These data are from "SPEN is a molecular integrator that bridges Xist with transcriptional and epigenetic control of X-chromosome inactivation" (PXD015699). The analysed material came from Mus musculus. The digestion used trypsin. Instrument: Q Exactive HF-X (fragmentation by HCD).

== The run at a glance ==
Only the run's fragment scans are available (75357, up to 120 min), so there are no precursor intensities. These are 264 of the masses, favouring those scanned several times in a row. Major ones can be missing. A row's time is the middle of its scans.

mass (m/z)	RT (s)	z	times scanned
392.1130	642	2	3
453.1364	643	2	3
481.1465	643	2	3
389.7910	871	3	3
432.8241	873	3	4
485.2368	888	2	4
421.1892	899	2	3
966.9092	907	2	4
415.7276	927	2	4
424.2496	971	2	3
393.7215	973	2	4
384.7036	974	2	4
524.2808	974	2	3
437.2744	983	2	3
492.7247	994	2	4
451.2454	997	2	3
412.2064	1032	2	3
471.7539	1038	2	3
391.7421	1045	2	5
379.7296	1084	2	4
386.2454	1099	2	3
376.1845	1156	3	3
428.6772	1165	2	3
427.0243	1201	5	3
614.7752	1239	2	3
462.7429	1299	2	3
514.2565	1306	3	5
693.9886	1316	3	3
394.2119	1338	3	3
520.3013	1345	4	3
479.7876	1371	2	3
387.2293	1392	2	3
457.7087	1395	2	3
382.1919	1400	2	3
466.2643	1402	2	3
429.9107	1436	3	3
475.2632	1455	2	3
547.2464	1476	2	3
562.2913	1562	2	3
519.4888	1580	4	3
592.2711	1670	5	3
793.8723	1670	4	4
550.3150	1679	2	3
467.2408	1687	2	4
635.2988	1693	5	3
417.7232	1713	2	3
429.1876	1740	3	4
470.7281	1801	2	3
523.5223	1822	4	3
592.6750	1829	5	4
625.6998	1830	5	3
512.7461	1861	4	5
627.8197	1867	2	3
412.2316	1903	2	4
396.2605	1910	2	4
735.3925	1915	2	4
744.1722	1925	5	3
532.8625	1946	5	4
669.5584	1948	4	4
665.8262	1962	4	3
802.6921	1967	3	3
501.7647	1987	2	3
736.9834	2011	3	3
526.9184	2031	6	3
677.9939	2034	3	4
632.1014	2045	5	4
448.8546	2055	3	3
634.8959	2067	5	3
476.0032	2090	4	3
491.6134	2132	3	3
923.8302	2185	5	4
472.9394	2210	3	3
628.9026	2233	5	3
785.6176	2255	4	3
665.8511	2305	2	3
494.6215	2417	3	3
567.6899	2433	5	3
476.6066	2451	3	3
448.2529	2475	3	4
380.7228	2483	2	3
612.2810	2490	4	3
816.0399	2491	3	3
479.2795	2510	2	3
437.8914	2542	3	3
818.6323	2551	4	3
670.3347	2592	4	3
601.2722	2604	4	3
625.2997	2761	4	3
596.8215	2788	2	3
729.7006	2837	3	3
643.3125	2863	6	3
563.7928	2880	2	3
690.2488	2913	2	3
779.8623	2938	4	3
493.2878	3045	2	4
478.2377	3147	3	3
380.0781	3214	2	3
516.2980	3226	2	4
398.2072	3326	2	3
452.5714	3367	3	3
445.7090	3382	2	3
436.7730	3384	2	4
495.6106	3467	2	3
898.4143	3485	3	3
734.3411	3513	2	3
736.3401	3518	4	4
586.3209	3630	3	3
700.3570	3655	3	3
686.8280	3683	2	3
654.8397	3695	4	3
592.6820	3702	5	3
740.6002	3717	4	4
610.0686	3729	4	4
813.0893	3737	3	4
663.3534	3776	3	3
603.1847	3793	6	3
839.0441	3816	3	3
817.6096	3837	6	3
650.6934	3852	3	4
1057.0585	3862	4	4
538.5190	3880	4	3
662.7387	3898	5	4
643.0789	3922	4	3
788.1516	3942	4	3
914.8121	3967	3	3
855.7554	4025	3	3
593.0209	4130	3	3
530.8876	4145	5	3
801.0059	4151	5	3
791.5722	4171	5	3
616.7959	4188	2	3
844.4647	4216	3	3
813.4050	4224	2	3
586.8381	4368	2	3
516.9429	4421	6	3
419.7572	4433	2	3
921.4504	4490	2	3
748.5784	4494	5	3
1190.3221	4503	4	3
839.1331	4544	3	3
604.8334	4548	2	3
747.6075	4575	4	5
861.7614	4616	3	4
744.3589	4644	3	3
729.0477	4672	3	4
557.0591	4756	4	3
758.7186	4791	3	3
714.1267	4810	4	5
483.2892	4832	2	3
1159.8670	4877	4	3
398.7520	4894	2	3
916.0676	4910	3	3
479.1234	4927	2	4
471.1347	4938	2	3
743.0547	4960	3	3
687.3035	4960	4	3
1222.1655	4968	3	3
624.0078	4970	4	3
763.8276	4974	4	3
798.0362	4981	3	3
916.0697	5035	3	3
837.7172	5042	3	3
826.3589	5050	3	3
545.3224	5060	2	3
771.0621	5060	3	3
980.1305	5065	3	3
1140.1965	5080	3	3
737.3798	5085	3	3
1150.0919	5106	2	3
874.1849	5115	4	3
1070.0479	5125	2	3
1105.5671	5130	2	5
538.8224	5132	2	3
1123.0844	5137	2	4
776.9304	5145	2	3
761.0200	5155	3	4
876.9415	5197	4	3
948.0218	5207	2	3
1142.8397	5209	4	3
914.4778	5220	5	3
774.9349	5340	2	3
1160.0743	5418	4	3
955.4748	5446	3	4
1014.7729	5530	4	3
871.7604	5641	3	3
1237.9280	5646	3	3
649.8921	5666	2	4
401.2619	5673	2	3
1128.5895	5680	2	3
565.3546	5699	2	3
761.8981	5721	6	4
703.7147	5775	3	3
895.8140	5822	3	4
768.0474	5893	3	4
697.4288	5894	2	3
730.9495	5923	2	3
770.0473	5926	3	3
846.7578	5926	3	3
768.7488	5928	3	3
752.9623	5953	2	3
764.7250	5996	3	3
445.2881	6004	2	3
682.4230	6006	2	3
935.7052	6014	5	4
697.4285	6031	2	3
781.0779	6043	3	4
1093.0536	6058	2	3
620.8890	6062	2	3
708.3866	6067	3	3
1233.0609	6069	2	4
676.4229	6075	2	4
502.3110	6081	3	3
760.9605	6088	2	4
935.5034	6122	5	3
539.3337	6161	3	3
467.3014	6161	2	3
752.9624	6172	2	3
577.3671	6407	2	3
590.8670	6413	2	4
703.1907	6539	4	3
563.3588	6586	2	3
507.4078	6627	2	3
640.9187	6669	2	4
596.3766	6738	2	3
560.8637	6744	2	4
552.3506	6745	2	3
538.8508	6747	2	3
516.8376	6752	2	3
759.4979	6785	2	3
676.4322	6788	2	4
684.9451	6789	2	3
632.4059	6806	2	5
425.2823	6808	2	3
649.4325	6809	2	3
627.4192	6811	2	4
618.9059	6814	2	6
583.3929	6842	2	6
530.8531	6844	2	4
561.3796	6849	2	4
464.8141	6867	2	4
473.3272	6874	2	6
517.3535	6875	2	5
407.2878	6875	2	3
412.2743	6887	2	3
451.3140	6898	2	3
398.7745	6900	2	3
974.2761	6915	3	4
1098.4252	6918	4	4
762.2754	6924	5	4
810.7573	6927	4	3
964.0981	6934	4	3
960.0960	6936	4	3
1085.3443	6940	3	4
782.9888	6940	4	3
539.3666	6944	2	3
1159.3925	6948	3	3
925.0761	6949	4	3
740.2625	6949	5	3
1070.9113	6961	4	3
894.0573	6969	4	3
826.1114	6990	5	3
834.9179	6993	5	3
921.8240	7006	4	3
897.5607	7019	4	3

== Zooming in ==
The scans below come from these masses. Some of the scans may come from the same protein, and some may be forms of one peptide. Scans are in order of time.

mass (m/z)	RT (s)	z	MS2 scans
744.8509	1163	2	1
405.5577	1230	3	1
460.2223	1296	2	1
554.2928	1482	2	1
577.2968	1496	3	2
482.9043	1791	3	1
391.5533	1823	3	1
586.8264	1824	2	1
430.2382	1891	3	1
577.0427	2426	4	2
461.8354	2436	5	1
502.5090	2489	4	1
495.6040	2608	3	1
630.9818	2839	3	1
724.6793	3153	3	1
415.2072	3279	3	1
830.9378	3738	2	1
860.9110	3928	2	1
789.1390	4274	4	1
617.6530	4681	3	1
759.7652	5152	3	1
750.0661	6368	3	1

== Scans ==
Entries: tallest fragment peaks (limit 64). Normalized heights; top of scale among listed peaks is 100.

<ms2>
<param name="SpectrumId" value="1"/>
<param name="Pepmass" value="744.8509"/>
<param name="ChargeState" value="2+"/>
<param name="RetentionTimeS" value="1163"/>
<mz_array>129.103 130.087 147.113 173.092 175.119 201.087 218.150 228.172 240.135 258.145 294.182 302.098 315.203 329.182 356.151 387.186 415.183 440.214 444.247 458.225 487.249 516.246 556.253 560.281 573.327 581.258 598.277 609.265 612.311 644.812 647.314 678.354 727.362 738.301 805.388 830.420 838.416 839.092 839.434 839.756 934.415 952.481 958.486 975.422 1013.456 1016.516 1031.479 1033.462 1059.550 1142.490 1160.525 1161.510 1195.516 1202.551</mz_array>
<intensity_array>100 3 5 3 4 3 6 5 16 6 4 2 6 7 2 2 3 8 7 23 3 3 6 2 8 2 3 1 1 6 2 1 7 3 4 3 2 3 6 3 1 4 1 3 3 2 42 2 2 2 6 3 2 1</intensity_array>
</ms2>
Interpretation: AEKEPEGTSHEFK
Conf.: high, 99%
Other contenders: none in contention
What each peak is: 147.113 [y(1)] | 294.182 [y(2)] | 560.281 [y(4)] | 647.314 [y(5)] | 805.388 [y(7)] | 1031.479 [y(9)] | 516.246 [y(9)(2+)] | 1160.525 [y(10)] | 644.812 [y(11)(2+)] | 201.087 [b(2)] | 329.182 [b(3)] | 458.225 [b(4)] | 1195.516 [b(11)] | 129.103 [y(1)-H2O] | 130.087 [y(1)-NH3] | 440.214 [b(4)-H2O] | 173.092 [a(2)] | 387.186 [int. EKE] | 609.265 [int. PEGTSH]

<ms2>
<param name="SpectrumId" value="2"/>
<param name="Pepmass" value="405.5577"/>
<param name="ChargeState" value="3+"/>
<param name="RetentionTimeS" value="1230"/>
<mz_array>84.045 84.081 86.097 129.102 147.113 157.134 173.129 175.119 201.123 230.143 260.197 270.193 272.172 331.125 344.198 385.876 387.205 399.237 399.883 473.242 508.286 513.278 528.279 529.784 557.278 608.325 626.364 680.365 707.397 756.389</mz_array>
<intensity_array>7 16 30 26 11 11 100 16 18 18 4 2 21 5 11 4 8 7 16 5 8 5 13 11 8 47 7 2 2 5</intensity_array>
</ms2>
Interpretation: RIEEIDRQR
Conf.: high, 99%
Other contenders: none in contention
What each peak is: 175.119 [y(1)] | 230.143 [y(3)(2+)] | 344.198 [y(5)(2+)] | 473.242 [y(7)(2+)] | 529.784 [y(8)(2+)] | 270.193 [b(2)] | 399.237 [b(3)] | 528.279 [b(4)] | 756.389 [b(6)] | 557.278 [y(4)-NH3] | 399.883 [prec-NH3(3+)] | 513.278 [int. IDRQ] | 84.045 [E-H2O immonium] | 86.097 [L/I immonium]

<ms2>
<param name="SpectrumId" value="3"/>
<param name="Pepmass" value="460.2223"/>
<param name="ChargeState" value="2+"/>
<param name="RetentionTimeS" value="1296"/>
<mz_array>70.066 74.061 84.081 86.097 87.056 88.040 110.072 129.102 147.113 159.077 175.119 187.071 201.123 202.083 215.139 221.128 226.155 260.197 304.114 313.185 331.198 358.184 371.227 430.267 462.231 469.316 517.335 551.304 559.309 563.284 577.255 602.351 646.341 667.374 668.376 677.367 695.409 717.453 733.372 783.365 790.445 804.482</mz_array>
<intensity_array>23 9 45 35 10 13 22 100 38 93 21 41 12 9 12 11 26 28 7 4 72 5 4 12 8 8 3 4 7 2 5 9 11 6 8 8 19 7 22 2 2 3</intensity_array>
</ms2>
Interpretation: DASSEVPSK
Conf.: high, 99%
Other contenders: none in contention
What each peak is: 147.113 [y(1)] | 331.198 [y(3)] | 430.267 [y(4)] | 559.309 [y(5)] | 646.341 [y(6)] | 733.372 [y(7)] | 187.071 [b(2)] | 129.102 [y(1)-H2O] | 313.185 [y(3)-H2O] | 358.184 [y(7)-H2O(2+)] | 88.040 [a(1)] | 159.077 [a(2)] | 304.114 [int. SSE] | 70.066 [P immonium] | 84.081 [K-NH3 immonium]

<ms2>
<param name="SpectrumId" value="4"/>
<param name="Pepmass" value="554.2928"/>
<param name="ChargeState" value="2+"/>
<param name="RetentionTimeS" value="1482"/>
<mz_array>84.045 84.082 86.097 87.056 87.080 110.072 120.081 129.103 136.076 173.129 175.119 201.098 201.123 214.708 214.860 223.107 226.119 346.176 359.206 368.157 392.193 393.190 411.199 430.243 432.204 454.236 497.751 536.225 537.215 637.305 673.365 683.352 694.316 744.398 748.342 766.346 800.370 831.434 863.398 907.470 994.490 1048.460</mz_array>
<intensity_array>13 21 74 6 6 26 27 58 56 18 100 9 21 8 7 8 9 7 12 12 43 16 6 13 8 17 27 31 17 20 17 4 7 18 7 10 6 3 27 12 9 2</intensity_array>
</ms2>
Interpretation: ISYADKAPSR
Conf.: high, 99%
Other contenders: none in contention
What each peak is: 175.119 [y(1)] | 359.206 [y(3)] | 430.243 [y(4)] | 673.365 [y(6)] | 744.398 [y(7)] | 907.470 [y(8)] | 454.236 [y(8)(2+)] | 994.490 [y(9)] | 497.751 [y(9)(2+)] | 201.123 [b(2)] | 346.176 [b(3)-H2O] | 173.129 [a(2)] | 84.082 [K-NH3 immonium] | 86.097 [L/I immonium] | 136.076 [Y immonium]

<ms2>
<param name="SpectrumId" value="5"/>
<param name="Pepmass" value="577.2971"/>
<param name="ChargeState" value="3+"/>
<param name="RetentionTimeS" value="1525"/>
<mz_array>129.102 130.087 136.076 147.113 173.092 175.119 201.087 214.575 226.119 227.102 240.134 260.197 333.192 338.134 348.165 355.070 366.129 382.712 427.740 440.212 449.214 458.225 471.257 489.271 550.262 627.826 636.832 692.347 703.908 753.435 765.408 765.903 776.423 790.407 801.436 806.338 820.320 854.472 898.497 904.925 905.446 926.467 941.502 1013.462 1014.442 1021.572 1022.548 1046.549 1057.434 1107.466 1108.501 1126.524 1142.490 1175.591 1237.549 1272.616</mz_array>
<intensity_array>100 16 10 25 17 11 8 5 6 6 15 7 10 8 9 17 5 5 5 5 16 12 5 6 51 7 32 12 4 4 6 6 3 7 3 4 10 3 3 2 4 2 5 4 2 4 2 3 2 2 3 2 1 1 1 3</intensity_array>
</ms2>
Compared with scan 1, the neutral mass is about 241.18 Da heavier. Recurring here: that scan's b(2), b(4) and y(1). Moved by the same mass, divided by the ion's charge: that scan's y(9)(2+) to 636.832 (y(11)(2+) here), y(11)(2+) to 765.408 (y(13)(2+) here).
Interpretation: AEKEPEGTSHEFKIK
Conf.: fairly high, 90%
Other contenders: none in contention
What each peak is: 147.113 [y(1)] | 260.197 [y(2)] | 636.832 [y(11)(2+)] | 765.408 [y(13)(2+)] | 201.087 [b(2)] | 458.225 [b(4)] | 129.102 [y(1)-H2O] | 130.087 [y(1)-NH3] | 627.826 [y(11)-H2O(2+)] | 692.347 [y(12)-H2O(2+)] | 440.212 [b(4)-H2O] | 173.092 [a(2)] | 765.903 [y(13)(2+) isotope]

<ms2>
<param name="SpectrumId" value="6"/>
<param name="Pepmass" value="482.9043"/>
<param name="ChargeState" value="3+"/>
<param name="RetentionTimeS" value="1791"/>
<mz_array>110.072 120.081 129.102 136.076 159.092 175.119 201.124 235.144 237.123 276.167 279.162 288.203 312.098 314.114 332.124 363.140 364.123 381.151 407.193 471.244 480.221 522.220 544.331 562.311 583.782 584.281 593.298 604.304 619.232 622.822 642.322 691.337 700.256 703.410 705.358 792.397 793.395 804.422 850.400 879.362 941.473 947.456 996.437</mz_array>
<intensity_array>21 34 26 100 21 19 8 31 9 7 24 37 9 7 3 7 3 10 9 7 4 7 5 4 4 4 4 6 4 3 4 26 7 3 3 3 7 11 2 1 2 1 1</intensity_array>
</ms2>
Interpretation: YVENHISSNDLR
Conf.: high, 99%
Other contenders: none in contention
What each peak is: 175.119 [y(1)] | 288.203 [y(2)] | 604.304 [y(5)] | 691.337 [y(6)] | 804.422 [y(7)] | 941.473 [y(8)] | 471.244 [y(8)(2+)] | 642.322 [y(11)(2+)] | 583.782 [y(10)-H2O(2+)] | 235.144 [a(2)] | 201.124 [int. IS] | 363.140 [int. ENH-H2O] | 381.151 [int. ENH] | 480.221 [int. VENH] | 110.072 [H immonium] | 136.076 [Y immonium] | 584.281 [y(10)-H2O(2+) isotope]

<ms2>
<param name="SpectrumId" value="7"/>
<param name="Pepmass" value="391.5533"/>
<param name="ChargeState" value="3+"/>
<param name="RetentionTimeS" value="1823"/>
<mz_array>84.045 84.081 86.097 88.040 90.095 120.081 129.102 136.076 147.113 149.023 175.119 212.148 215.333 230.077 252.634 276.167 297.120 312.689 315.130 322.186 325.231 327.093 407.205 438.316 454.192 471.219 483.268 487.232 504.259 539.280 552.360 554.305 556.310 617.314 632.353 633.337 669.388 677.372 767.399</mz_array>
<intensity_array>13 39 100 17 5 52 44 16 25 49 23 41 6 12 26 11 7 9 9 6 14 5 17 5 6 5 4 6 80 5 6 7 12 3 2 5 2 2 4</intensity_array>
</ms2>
Interpretation: LKEGQIPMTR
Conf.: high, 98%
Other contenders: none in contention
What each peak is: 175.119 [y(1)] | 276.167 [y(2)] | 407.205 [y(3)] | 504.259 [y(4)] | 252.634 [y(4)(2+)] | 556.310 [b(5)] | 669.388 [b(6)] | 487.232 [y(4)-NH3] | 539.280 [b(5)-NH3] | 297.120 [int. EGQ-H2O] | 315.130 [int. EGQ] | 84.045 [E-H2O immonium] | 84.081 [K-NH3 immonium] | 86.097 [L/I immonium]

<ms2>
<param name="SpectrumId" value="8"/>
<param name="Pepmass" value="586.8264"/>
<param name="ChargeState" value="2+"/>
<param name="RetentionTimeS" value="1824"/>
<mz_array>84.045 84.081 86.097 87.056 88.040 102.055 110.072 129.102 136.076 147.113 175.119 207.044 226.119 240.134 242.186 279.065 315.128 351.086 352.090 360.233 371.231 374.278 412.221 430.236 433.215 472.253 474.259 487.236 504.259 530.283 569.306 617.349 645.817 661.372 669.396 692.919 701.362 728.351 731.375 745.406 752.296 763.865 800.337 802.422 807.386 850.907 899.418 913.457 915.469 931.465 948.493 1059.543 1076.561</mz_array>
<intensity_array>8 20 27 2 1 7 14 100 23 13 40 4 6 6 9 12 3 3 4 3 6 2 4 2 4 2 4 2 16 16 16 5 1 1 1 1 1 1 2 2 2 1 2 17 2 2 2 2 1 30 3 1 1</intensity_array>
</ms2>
Same neutral mass as scan 7, in a different charge state and at about the same time. The peaks in common include scan 7's b(6), y(1) and y(4).
Interpretation: LKEGQIPMTR
Conf.: high, 99%
Other contenders: none in contention
What each peak is: 175.119 [y(1)] | 504.259 [y(4)] | 617.349 [y(5)] | 745.406 [y(6)] | 802.422 [y(7)] | 931.465 [y(8)] | 530.283 [y(9)(2+)] | 242.186 [b(2)] | 371.231 [b(3)] | 669.396 [b(6)] | 487.236 [y(4)-NH3] | 913.457 [y(8)-H2O] | 315.128 [int. EGQ] | 84.045 [E-H2O immonium] | 84.081 [K-NH3 immonium] | 86.097 [L/I immonium] | 102.055 [E immonium]

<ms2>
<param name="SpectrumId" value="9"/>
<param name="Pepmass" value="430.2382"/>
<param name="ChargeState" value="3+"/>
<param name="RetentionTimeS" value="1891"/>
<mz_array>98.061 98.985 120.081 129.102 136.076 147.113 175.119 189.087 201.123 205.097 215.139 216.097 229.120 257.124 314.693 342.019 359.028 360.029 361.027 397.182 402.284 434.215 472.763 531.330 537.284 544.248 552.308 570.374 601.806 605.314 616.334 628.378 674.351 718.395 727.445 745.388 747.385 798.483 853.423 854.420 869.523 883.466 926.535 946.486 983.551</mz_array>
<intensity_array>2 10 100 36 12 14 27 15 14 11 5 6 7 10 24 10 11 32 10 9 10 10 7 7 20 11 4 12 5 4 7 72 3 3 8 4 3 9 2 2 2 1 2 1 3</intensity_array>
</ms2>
Interpretation: FGTGGAAVPEKVR
Conf.: high, 99%
Other contenders: none in contention
What each peak is: 175.119 [y(1)] | 402.284 [y(3)] | 531.330 [y(4)] | 628.378 [y(5)] | 314.693 [y(5)(2+)] | 727.445 [y(6)] | 798.483 [y(7)] | 869.523 [y(8)] | 926.535 [y(9)] | 983.551 [y(10)] | 205.097 [b(2)] | 544.248 [b(7)-H2O] | 216.097 [int. GTG] | 257.124 [int. GGAA] | 120.081 [F immonium]

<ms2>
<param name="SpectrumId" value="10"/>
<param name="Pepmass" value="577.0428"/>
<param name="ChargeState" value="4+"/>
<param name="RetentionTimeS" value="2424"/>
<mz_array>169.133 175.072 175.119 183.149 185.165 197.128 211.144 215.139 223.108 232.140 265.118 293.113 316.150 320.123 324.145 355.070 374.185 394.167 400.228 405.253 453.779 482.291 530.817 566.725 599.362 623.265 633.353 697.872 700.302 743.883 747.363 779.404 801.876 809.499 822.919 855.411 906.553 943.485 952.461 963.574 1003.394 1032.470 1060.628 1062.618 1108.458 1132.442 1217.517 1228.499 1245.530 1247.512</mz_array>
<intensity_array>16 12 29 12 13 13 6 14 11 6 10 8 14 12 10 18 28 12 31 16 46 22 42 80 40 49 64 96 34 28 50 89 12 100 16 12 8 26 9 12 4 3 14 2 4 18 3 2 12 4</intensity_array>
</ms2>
Interpretation: HWNHPDSEELPGPPIAKPQR
Conf.: high, 99%
Other contenders: none in contention
What each peak is: 175.119 [y(1)] | 400.228 [y(3)] | 599.362 [y(5)] | 809.499 [y(7)] | 405.253 [y(7)(2+)] | 906.553 [y(8)] | 453.779 [y(8)(2+)] | 963.574 [y(9)] | 482.291 [y(9)(2+)] | 1060.628 [y(10)] | 530.817 [y(10)(2+)] | 324.145 [b(2)] | 394.167 [b(6)(2+)] | 1003.394 [b(8)] | 1132.442 [b(9)] | 566.725 [b(9)(2+)] | 1245.530 [b(10)] | 623.265 [b(10)(2+)] | 700.302 [b(12)(2+)] | 1228.499 [b(10)-NH3] | 183.149 [int. LP-CO] | 211.144 [int. LP]

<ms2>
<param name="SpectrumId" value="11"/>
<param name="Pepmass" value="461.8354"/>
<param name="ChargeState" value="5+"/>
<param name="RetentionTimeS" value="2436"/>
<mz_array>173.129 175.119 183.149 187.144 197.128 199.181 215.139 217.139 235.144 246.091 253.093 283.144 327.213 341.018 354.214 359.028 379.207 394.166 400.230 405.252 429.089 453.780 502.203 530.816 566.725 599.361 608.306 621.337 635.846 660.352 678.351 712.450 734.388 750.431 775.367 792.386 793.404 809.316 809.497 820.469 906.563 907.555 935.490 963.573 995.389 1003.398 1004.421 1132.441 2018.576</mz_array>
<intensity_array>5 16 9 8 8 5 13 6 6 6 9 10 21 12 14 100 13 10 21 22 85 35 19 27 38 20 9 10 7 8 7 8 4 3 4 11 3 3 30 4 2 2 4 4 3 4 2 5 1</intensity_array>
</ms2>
The same neutral mass as scan 10, at another charge and at about the same time. Recurring here: scan 10's y(1), y(3), y(5), y(7), y(7)(2+), y(8)(2+), y(9) and y(10)(2+).
Interpretation: HWNHPDSEELPGPPIAKPQR
Conf.: high, 99%
Other contenders: none in contention
What each peak is: 175.119 [y(1)] | 400.230 [y(3)] | 599.361 [y(5)] | 712.450 [y(6)] | 809.497 [y(7)] | 405.252 [y(7)(2+)] | 453.780 [y(8)(2+)] | 963.573 [y(9)] | 530.816 [y(10)(2+)] | 354.214 [y(10)(3+)] | 394.166 [b(6)(2+)] | 1003.398 [b(8)] | 502.203 [b(8)(2+)] | 1132.441 [b(9)] | 566.725 [b(9)(2+)]

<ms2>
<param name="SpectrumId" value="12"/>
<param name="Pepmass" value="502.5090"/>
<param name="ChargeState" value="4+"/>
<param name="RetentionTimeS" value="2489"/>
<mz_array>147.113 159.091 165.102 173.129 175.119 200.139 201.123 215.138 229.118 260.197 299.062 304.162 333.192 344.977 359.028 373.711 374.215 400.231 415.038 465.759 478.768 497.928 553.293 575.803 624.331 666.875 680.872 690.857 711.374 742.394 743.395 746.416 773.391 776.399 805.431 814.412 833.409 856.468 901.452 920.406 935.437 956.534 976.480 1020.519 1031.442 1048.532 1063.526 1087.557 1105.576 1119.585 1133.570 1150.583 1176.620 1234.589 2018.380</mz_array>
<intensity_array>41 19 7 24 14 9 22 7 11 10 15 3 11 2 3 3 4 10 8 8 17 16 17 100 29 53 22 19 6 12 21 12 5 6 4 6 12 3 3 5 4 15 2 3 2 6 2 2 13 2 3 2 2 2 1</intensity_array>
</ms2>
Interpretation: VELDEYRENISQVKER
Conf.: fairly high, 90%
Other contenders: none in contention
What each peak is: 175.119 [y(1)] | 304.162 [y(2)] | 746.416 [y(6)] | 373.711 [y(6)(2+)] | 711.374 [y(11)(2+)] | 833.409 [y(13)(2+)] | 229.118 [b(2)] | 201.123 [a(2)]

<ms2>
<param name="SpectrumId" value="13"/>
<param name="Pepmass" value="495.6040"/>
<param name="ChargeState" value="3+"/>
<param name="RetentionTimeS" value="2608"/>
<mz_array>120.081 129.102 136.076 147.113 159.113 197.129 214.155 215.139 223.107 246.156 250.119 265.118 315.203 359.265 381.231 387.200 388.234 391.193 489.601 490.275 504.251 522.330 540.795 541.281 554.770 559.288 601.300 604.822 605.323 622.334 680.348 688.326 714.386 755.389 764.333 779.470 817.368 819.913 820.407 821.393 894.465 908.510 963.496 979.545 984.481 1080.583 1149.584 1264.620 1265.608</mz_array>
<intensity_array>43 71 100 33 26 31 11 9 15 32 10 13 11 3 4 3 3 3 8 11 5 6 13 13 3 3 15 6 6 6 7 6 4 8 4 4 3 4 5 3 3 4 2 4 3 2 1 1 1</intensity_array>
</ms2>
Interpretation: QIYTAEEKYVLK
Conf.: high, 99%
Other contenders: none in contention
What each peak is: 147.113 [y(1)] | 359.265 [y(3)] | 522.330 [y(4)] | 779.470 [y(6)] | 908.510 [y(7)] | 979.545 [y(8)] | 490.275 [y(8)(2+)] | 1080.583 [y(9)] | 540.795 [y(9)(2+)] | 622.334 [y(10)(2+)] | 129.102 [y(1)-H2O] | 381.231 [y(6)-H2O(2+)] | 387.200 [b(3)-H2O] | 559.288 [b(5)-H2O] | 688.326 [b(6)-H2O] | 817.368 [b(7)-H2O] | 554.770 [b(9)-H2O(2+)] | 214.155 [a(2)] | 489.601 [prec-H2O(3+)] | 136.076 [Y immonium]

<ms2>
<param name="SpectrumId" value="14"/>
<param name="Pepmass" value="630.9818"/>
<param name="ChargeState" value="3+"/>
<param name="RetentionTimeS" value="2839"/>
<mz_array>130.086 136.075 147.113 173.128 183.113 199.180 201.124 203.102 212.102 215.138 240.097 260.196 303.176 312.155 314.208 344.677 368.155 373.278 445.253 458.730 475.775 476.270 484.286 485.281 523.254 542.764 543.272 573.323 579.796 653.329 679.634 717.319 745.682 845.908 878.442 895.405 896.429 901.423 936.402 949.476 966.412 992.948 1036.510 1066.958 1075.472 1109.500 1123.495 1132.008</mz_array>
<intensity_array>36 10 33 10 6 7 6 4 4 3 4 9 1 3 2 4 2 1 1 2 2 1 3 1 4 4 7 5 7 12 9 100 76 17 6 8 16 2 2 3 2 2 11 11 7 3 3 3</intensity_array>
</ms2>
Interpretation: VTEQQFIELDDNRQR
Conf.: high, 99%
Other contenders: none in contention
What each peak is: 303.176 [y(2)] | 573.323 [y(4)] | 344.677 [y(5)(2+)] | 458.730 [y(7)(2+)] | 523.254 [y(8)(2+)] | 579.796 [y(9)(2+)] | 653.329 [y(10)(2+)] | 845.908 [y(13)(2+)] | 896.429 [y(14)(2+)] | 201.124 [b(2)] | 183.113 [b(2)-H2O] | 312.155 [b(3)-H2O] | 173.128 [a(2)]
Likely co-fragmented peptide: LLSASQAFAAQR/2 at m/z 631.85, with 314.208 [b(3)] | 445.253 [y(4)] | 878.442 [y(8)] | 949.476 [y(9)] | 1036.510 [y(10)]

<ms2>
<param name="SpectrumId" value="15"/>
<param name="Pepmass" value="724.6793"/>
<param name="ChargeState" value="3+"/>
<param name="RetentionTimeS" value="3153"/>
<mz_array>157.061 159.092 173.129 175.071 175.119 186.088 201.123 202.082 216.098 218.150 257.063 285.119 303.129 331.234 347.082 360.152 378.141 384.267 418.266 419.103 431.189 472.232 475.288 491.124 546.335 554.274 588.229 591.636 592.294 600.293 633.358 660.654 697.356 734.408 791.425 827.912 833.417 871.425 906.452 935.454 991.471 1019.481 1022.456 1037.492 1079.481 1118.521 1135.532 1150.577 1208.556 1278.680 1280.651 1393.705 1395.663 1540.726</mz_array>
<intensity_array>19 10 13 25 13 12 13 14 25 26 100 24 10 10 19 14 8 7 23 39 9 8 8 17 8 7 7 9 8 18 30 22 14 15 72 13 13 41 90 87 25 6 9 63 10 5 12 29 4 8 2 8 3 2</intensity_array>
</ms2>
Interpretation: SSQGASNFDKLMDGTSQSLAK
Conf.: high, 99%
Other contenders: none in contention
What each peak is: 218.150 [y(2)] | 331.234 [y(3)] | 418.266 [y(4)] | 633.358 [y(6)] | 734.408 [y(7)] | 791.425 [y(8)] | 906.452 [y(9)] | 1037.492 [y(10)] | 1150.577 [y(11)] | 1278.680 [y(12)] | 1393.705 [y(13)] | 697.356 [y(13)(2+)] | 827.912 [y(15)(2+)] | 871.425 [y(16)(2+)] | 935.454 [y(18)(2+)] | 175.071 [b(2)] | 303.129 [b(3)] | 360.152 [b(4)] | 431.189 [b(5)] | 1022.456 [b(10)] | 1135.532 [b(11)] | 201.123 [y(2)-NH3] | 1019.481 [y(10)-H2O] | 157.061 [b(2)-H2O] | 285.119 [b(3)-H2O] | 1118.521 [b(11)-NH3] | 186.088 [int. QG] | 202.082 [int. SN] | 216.098 [int. SQ]

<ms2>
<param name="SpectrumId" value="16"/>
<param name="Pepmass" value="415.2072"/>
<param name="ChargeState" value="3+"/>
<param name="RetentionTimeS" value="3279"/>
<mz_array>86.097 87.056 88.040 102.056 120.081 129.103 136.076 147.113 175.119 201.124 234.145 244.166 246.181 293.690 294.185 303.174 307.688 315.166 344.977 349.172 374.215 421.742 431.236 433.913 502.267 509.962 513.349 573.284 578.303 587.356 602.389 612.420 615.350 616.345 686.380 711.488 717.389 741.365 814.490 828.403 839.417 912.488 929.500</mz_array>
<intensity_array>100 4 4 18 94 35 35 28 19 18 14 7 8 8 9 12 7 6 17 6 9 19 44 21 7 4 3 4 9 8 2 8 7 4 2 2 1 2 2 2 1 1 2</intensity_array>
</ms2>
Interpretation: NSITSYFGAAGR
Conf.: high, 99%
Other contenders: none in contention
What each peak is: 175.119 [y(1)] | 303.174 [y(3)] | 374.215 [y(4)] | 431.236 [y(5)] | 578.303 [y(6)] | 741.365 [y(7)] | 828.403 [y(8)] | 315.166 [b(3)] | 87.056 [a(1)] | 201.124 [int. SI] | 86.097 [L/I immonium] | 120.081 [F immonium] | 136.076 [Y immonium]

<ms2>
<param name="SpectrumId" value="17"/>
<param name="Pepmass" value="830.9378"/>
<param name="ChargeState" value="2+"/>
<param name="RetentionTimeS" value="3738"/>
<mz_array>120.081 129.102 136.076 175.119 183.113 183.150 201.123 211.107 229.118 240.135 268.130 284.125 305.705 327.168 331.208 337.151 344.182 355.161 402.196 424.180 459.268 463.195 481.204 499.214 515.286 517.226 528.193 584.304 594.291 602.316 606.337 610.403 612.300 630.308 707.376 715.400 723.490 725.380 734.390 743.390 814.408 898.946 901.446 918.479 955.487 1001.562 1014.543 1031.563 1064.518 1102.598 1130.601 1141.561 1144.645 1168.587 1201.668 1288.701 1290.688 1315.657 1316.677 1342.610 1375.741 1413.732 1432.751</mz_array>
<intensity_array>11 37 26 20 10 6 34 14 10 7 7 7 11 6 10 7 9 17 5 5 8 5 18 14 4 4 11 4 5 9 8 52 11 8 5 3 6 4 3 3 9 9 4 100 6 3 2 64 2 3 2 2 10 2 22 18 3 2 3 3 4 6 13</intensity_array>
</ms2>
Interpretation: EVGSSGLLSPQFQGVR
Conf.: high, 99%
Other contenders: none in contention
What each peak is: 175.119 [y(1)] | 331.208 [y(3)] | 459.268 [y(4)] | 606.337 [y(5)] | 734.390 [y(6)] | 918.479 [y(8)] | 1031.563 [y(9)] | 1144.645 [y(10)] | 1201.668 [y(11)] | 1288.701 [y(12)] | 1375.741 [y(13)] | 1432.751 [y(14)] | 229.118 [b(2)] | 517.226 [b(6)] | 630.308 [b(7)] | 743.390 [b(8)] | 901.446 [y(8)-NH3] | 1014.543 [y(9)-NH3] | 211.107 [b(2)-H2O] | 268.130 [b(3)-H2O] | 355.161 [b(4)-H2O] | 499.214 [b(6)-H2O] | 612.300 [b(7)-H2O] | 725.380 [b(8)-H2O] | 201.123 [a(2)] | 602.316 [a(7)] | 715.400 [a(8)] | 120.081 [F immonium]

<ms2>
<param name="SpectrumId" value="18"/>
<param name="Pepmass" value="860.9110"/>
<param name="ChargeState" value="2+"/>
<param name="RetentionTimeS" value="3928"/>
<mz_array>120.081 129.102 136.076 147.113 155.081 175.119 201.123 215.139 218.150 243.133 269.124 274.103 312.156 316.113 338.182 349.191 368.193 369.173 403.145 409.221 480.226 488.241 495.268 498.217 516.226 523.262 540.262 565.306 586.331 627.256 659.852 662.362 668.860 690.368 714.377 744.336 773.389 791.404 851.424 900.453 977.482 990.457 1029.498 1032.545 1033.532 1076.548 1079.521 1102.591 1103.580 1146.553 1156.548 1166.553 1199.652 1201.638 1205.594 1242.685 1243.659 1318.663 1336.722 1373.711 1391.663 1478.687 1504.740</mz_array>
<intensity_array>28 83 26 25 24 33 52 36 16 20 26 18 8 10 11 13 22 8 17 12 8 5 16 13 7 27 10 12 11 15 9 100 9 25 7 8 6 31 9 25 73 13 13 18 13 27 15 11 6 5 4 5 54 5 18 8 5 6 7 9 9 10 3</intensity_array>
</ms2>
Interpretation: ELSGEEVWEPGVAYR
Conf.: high, 99%
Other contenders: none in contention
What each peak is: 175.119 [y(1)] | 338.182 [y(2)] | 409.221 [y(3)] | 565.306 [y(5)] | 662.362 [y(6)] | 791.404 [y(7)] | 977.482 [y(8)] | 1076.548 [y(9)] | 1205.594 [y(10)] | 1391.663 [y(12)] | 1478.687 [y(13)] | 243.133 [b(2)] | 516.226 [b(5)] | 744.336 [b(7)] | 773.389 [y(7)-H2O] | 312.156 [b(3)-H2O] | 369.173 [b(4)-H2O] | 498.217 [b(5)-H2O] | 627.256 [b(6)-H2O] | 215.139 [a(2)] | 155.081 [int. PG] | 201.123 [int. LS] | 274.103 [int. SGE] | 316.113 [int. GEE] | 403.145 [int. SGEE] | 136.076 [Y immonium]
Likely co-fragmented peptide: NATVHPGLELPLMMAK/2 at m/z 861.46, with 147.113 [y(1)] | 218.150 [y(2)] | 349.191 [y(3)] | 523.262 [b(5)] | 690.368 [y(6)] | 1032.545 [b(10)] | 1102.591 [y(10)] | 1199.652 [y(11)] | 1242.685 [b(12)]

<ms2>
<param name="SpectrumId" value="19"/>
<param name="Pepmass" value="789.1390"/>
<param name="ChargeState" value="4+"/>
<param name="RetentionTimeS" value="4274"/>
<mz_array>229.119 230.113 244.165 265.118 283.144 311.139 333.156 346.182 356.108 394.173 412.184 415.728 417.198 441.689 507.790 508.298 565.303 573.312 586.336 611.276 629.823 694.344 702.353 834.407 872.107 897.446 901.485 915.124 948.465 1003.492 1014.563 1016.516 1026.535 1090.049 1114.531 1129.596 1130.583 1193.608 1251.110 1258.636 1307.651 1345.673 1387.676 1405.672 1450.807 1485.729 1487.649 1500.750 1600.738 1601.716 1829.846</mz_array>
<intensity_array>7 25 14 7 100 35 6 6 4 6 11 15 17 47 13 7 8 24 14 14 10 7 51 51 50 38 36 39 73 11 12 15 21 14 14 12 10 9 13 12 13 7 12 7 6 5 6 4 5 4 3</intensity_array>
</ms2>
Interpretation: FYTQLDAAQMRNDVIEEDLAKEVQNGR
Conf.: high, 99%
Other contenders: none in contention
What each peak is: 346.182 [y(3)] | 573.312 [y(5)] | 702.353 [y(6)] | 415.728 [y(7)(2+)] | 901.485 [y(8)] | 1014.563 [y(9)] | 507.790 [y(9)(2+)] | 1129.596 [y(10)] | 565.303 [y(10)(2+)] | 1258.636 [y(11)] | 629.823 [y(11)(2+)] | 1387.676 [y(12)] | 694.344 [y(12)(2+)] | 1500.750 [y(13)] | 1193.608 [y(21)(2+)] | 1251.110 [y(22)(2+)] | 834.407 [y(22)(3+)] | 1307.651 [y(23)(2+)] | 872.107 [y(23)(3+)] | 311.139 [b(2)] | 412.184 [b(3)] | 948.465 [b(16)(2+)] | 394.173 [b(3)-H2O] | 283.144 [a(2)] | 229.119 [int. LD] | 230.113 [int. TQ] | 265.118 [int. YT]

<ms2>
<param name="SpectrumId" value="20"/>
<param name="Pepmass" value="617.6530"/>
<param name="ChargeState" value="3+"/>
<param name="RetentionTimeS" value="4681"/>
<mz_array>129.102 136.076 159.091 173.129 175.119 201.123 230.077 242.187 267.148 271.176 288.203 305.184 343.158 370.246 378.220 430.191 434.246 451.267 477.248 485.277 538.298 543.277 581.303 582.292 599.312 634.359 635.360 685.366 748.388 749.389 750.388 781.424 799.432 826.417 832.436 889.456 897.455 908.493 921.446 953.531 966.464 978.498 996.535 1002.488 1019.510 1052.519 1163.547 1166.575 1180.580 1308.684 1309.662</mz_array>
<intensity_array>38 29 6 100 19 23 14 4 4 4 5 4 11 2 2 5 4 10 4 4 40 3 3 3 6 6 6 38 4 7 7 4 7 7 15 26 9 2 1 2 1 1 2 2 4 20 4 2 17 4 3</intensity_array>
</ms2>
Interpretation: SLNDLKQYGFFSYLR
Conf.: high, 99%
Other contenders: none in contention
What each peak is: 175.119 [y(1)] | 288.203 [y(2)] | 451.267 [y(3)] | 538.298 [y(4)] | 685.366 [y(5)] | 832.436 [y(6)] | 889.456 [y(7)] | 1052.519 [y(8)] | 1180.580 [y(9)] | 1308.684 [y(10)] | 201.123 [b(2)] | 430.191 [b(4)] | 543.277 [b(5)] | 799.432 [b(7)] | 1019.510 [b(9)] | 1166.575 [b(10)] | 271.176 [y(2)-NH3] | 1163.547 [y(9)-NH3] | 781.424 [b(7)-H2O] | 1002.488 [b(9)-NH3] | 173.129 [a(2)] | 230.077 [int. ND] | 242.187 [int. LK] | 370.246 [int. LKQ] | 477.248 [int. KQYG] | 136.076 [Y immonium]

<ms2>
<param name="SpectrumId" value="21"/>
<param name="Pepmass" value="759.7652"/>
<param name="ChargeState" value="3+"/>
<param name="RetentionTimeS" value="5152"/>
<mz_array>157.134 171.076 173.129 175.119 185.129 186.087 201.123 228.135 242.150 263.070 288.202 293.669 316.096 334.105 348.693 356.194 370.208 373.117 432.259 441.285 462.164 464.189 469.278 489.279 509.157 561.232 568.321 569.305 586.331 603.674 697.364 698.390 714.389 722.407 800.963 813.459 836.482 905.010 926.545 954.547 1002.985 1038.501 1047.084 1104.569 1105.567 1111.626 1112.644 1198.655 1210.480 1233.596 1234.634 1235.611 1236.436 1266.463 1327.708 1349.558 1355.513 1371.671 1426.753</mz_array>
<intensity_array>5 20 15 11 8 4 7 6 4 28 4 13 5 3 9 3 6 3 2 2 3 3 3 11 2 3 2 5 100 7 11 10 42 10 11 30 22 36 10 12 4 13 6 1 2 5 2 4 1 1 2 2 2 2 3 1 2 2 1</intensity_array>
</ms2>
Interpretation: LAGQVHAVQALVQLFLERER
Conf.: fairly high, 90%
Other contenders: none in contention
What each peak is: 175.119 [y(1)] | 800.963 [y(13)(2+)] | 836.482 [y(14)(2+)] | 905.010 [y(15)(2+)] | 954.547 [y(16)(2+)] | 1047.084 [y(18)(2+)] | 698.390 [y(18)(3+)] | 185.129 [b(2)] | 242.150 [b(3)] | 370.208 [b(4)] | 469.278 [b(5)] | 586.331 [y(9)-H2O(2+)] | 157.134 [a(2)] | 441.285 [a(5)] | 186.087 [int. GQ] | 228.135 [int. QV] | 356.194 [int. AGQV]

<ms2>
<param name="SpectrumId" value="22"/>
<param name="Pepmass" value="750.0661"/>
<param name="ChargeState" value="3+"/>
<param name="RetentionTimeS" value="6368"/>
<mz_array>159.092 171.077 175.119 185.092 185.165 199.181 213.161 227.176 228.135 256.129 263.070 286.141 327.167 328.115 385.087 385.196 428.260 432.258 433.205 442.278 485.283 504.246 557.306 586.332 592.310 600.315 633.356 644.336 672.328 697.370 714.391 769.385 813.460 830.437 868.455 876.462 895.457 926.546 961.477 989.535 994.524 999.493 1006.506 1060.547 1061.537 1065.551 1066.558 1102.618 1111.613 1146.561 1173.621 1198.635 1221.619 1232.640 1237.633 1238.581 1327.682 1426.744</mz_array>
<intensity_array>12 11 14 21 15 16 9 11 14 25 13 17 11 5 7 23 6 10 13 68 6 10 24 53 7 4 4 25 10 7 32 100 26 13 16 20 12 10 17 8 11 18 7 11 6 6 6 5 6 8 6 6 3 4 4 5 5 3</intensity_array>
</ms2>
Interpretation: LLPFTFVGNLFMVPDDPLGR
Conf.: high, 99%
Other contenders: none in contention
What each peak is: 175.119 [y(1)] | 442.278 [y(4)] | 557.306 [y(5)] | 672.328 [y(6)] | 769.385 [y(7)] | 385.196 [y(7)(2+)] | 868.455 [y(8)] | 999.493 [y(9)] | 1146.561 [y(10)] | 227.176 [b(2)] | 989.535 [b(9)] | 1102.618 [b(10)] | 199.181 [a(2)] | 328.115 [int. PDD] | 592.310 [int. PFTFV]

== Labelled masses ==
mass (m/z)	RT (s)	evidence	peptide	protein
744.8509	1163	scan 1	AEKEPEGTSHEFK	Mtf2
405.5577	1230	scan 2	RIEEIDRQR	Smc5
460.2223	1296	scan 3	DASSEVPSK	Smc5
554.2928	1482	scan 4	ISYADKAPSR	Smc5
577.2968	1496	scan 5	AEKEPEGTSHEFKIK	Mtf2
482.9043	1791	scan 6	YVENHISSNDLR	Smc5
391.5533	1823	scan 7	LKEGQIPMTR	Smc5
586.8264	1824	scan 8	LKEGQIPMTR	Smc5
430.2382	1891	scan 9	FGTGGAAVPEKVR	Eloa
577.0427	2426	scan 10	HWNHPDSEELPGPPIAKPQR	Wapl
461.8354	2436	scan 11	HWNHPDSEELPGPPIAKPQR	Wapl
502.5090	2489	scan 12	VELDEYRENISQVKER	Smc5
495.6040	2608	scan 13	QIYTAEEKYVLK	Smc5
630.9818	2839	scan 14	VTEQQFIELDDNRQR	Smc5
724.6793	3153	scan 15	SSQGASNFDKLMDGTSQSLAK	Wapl
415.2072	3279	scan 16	NSITSYFGAAGR	Mtf2
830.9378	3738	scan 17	EVGSSGLLSPQFQGVR	Khnyn
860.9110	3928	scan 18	ELSGEEVWEPGVAYR	Khnyn
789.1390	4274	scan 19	FYTQLDAAQMRNDVIEEDLAKEVQNGR	Pan3
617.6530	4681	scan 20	SLNDLKQYGFFSYLR	Smc5
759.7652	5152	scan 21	LAGQVHAVQALVQLFLERER	Wapl
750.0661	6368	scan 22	LLPFTFVGNLFMVPDDPLGR	Khnyn

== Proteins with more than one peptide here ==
- Scans 1, 5 and 16: 3 peptides of Metal-response element-binding transcription factor 2 (Mtf2, Q02395). These scans cover residues 361-375 and 550-561 of its 593 residues.
- Scans 2, 3, 4, 6, 7, 8, 12, 13, 14 and 20: 9 peptides of Structural maintenance of chromosomes protein 5 (Smc5, Q8CG46). These scans cover residues 23-31, 299-317, 499-510, 543-567, 611-622, 797-811 and 912-927 of its 1101 residues.
- Scans 10, 11, 15 and 21: 3 peptides of Wings apart-like protein homolog (Wapl, Q65Z40). These scans cover residues 312-332, 568-587 and 1036-1055 of its 1200 residues.
- Scans 17, 18 and 22: 3 peptides of Protein KHNYN (Khnyn, Q80U38). These scans cover residues 206-221, 270-284 and 556-575 of its 671 residues.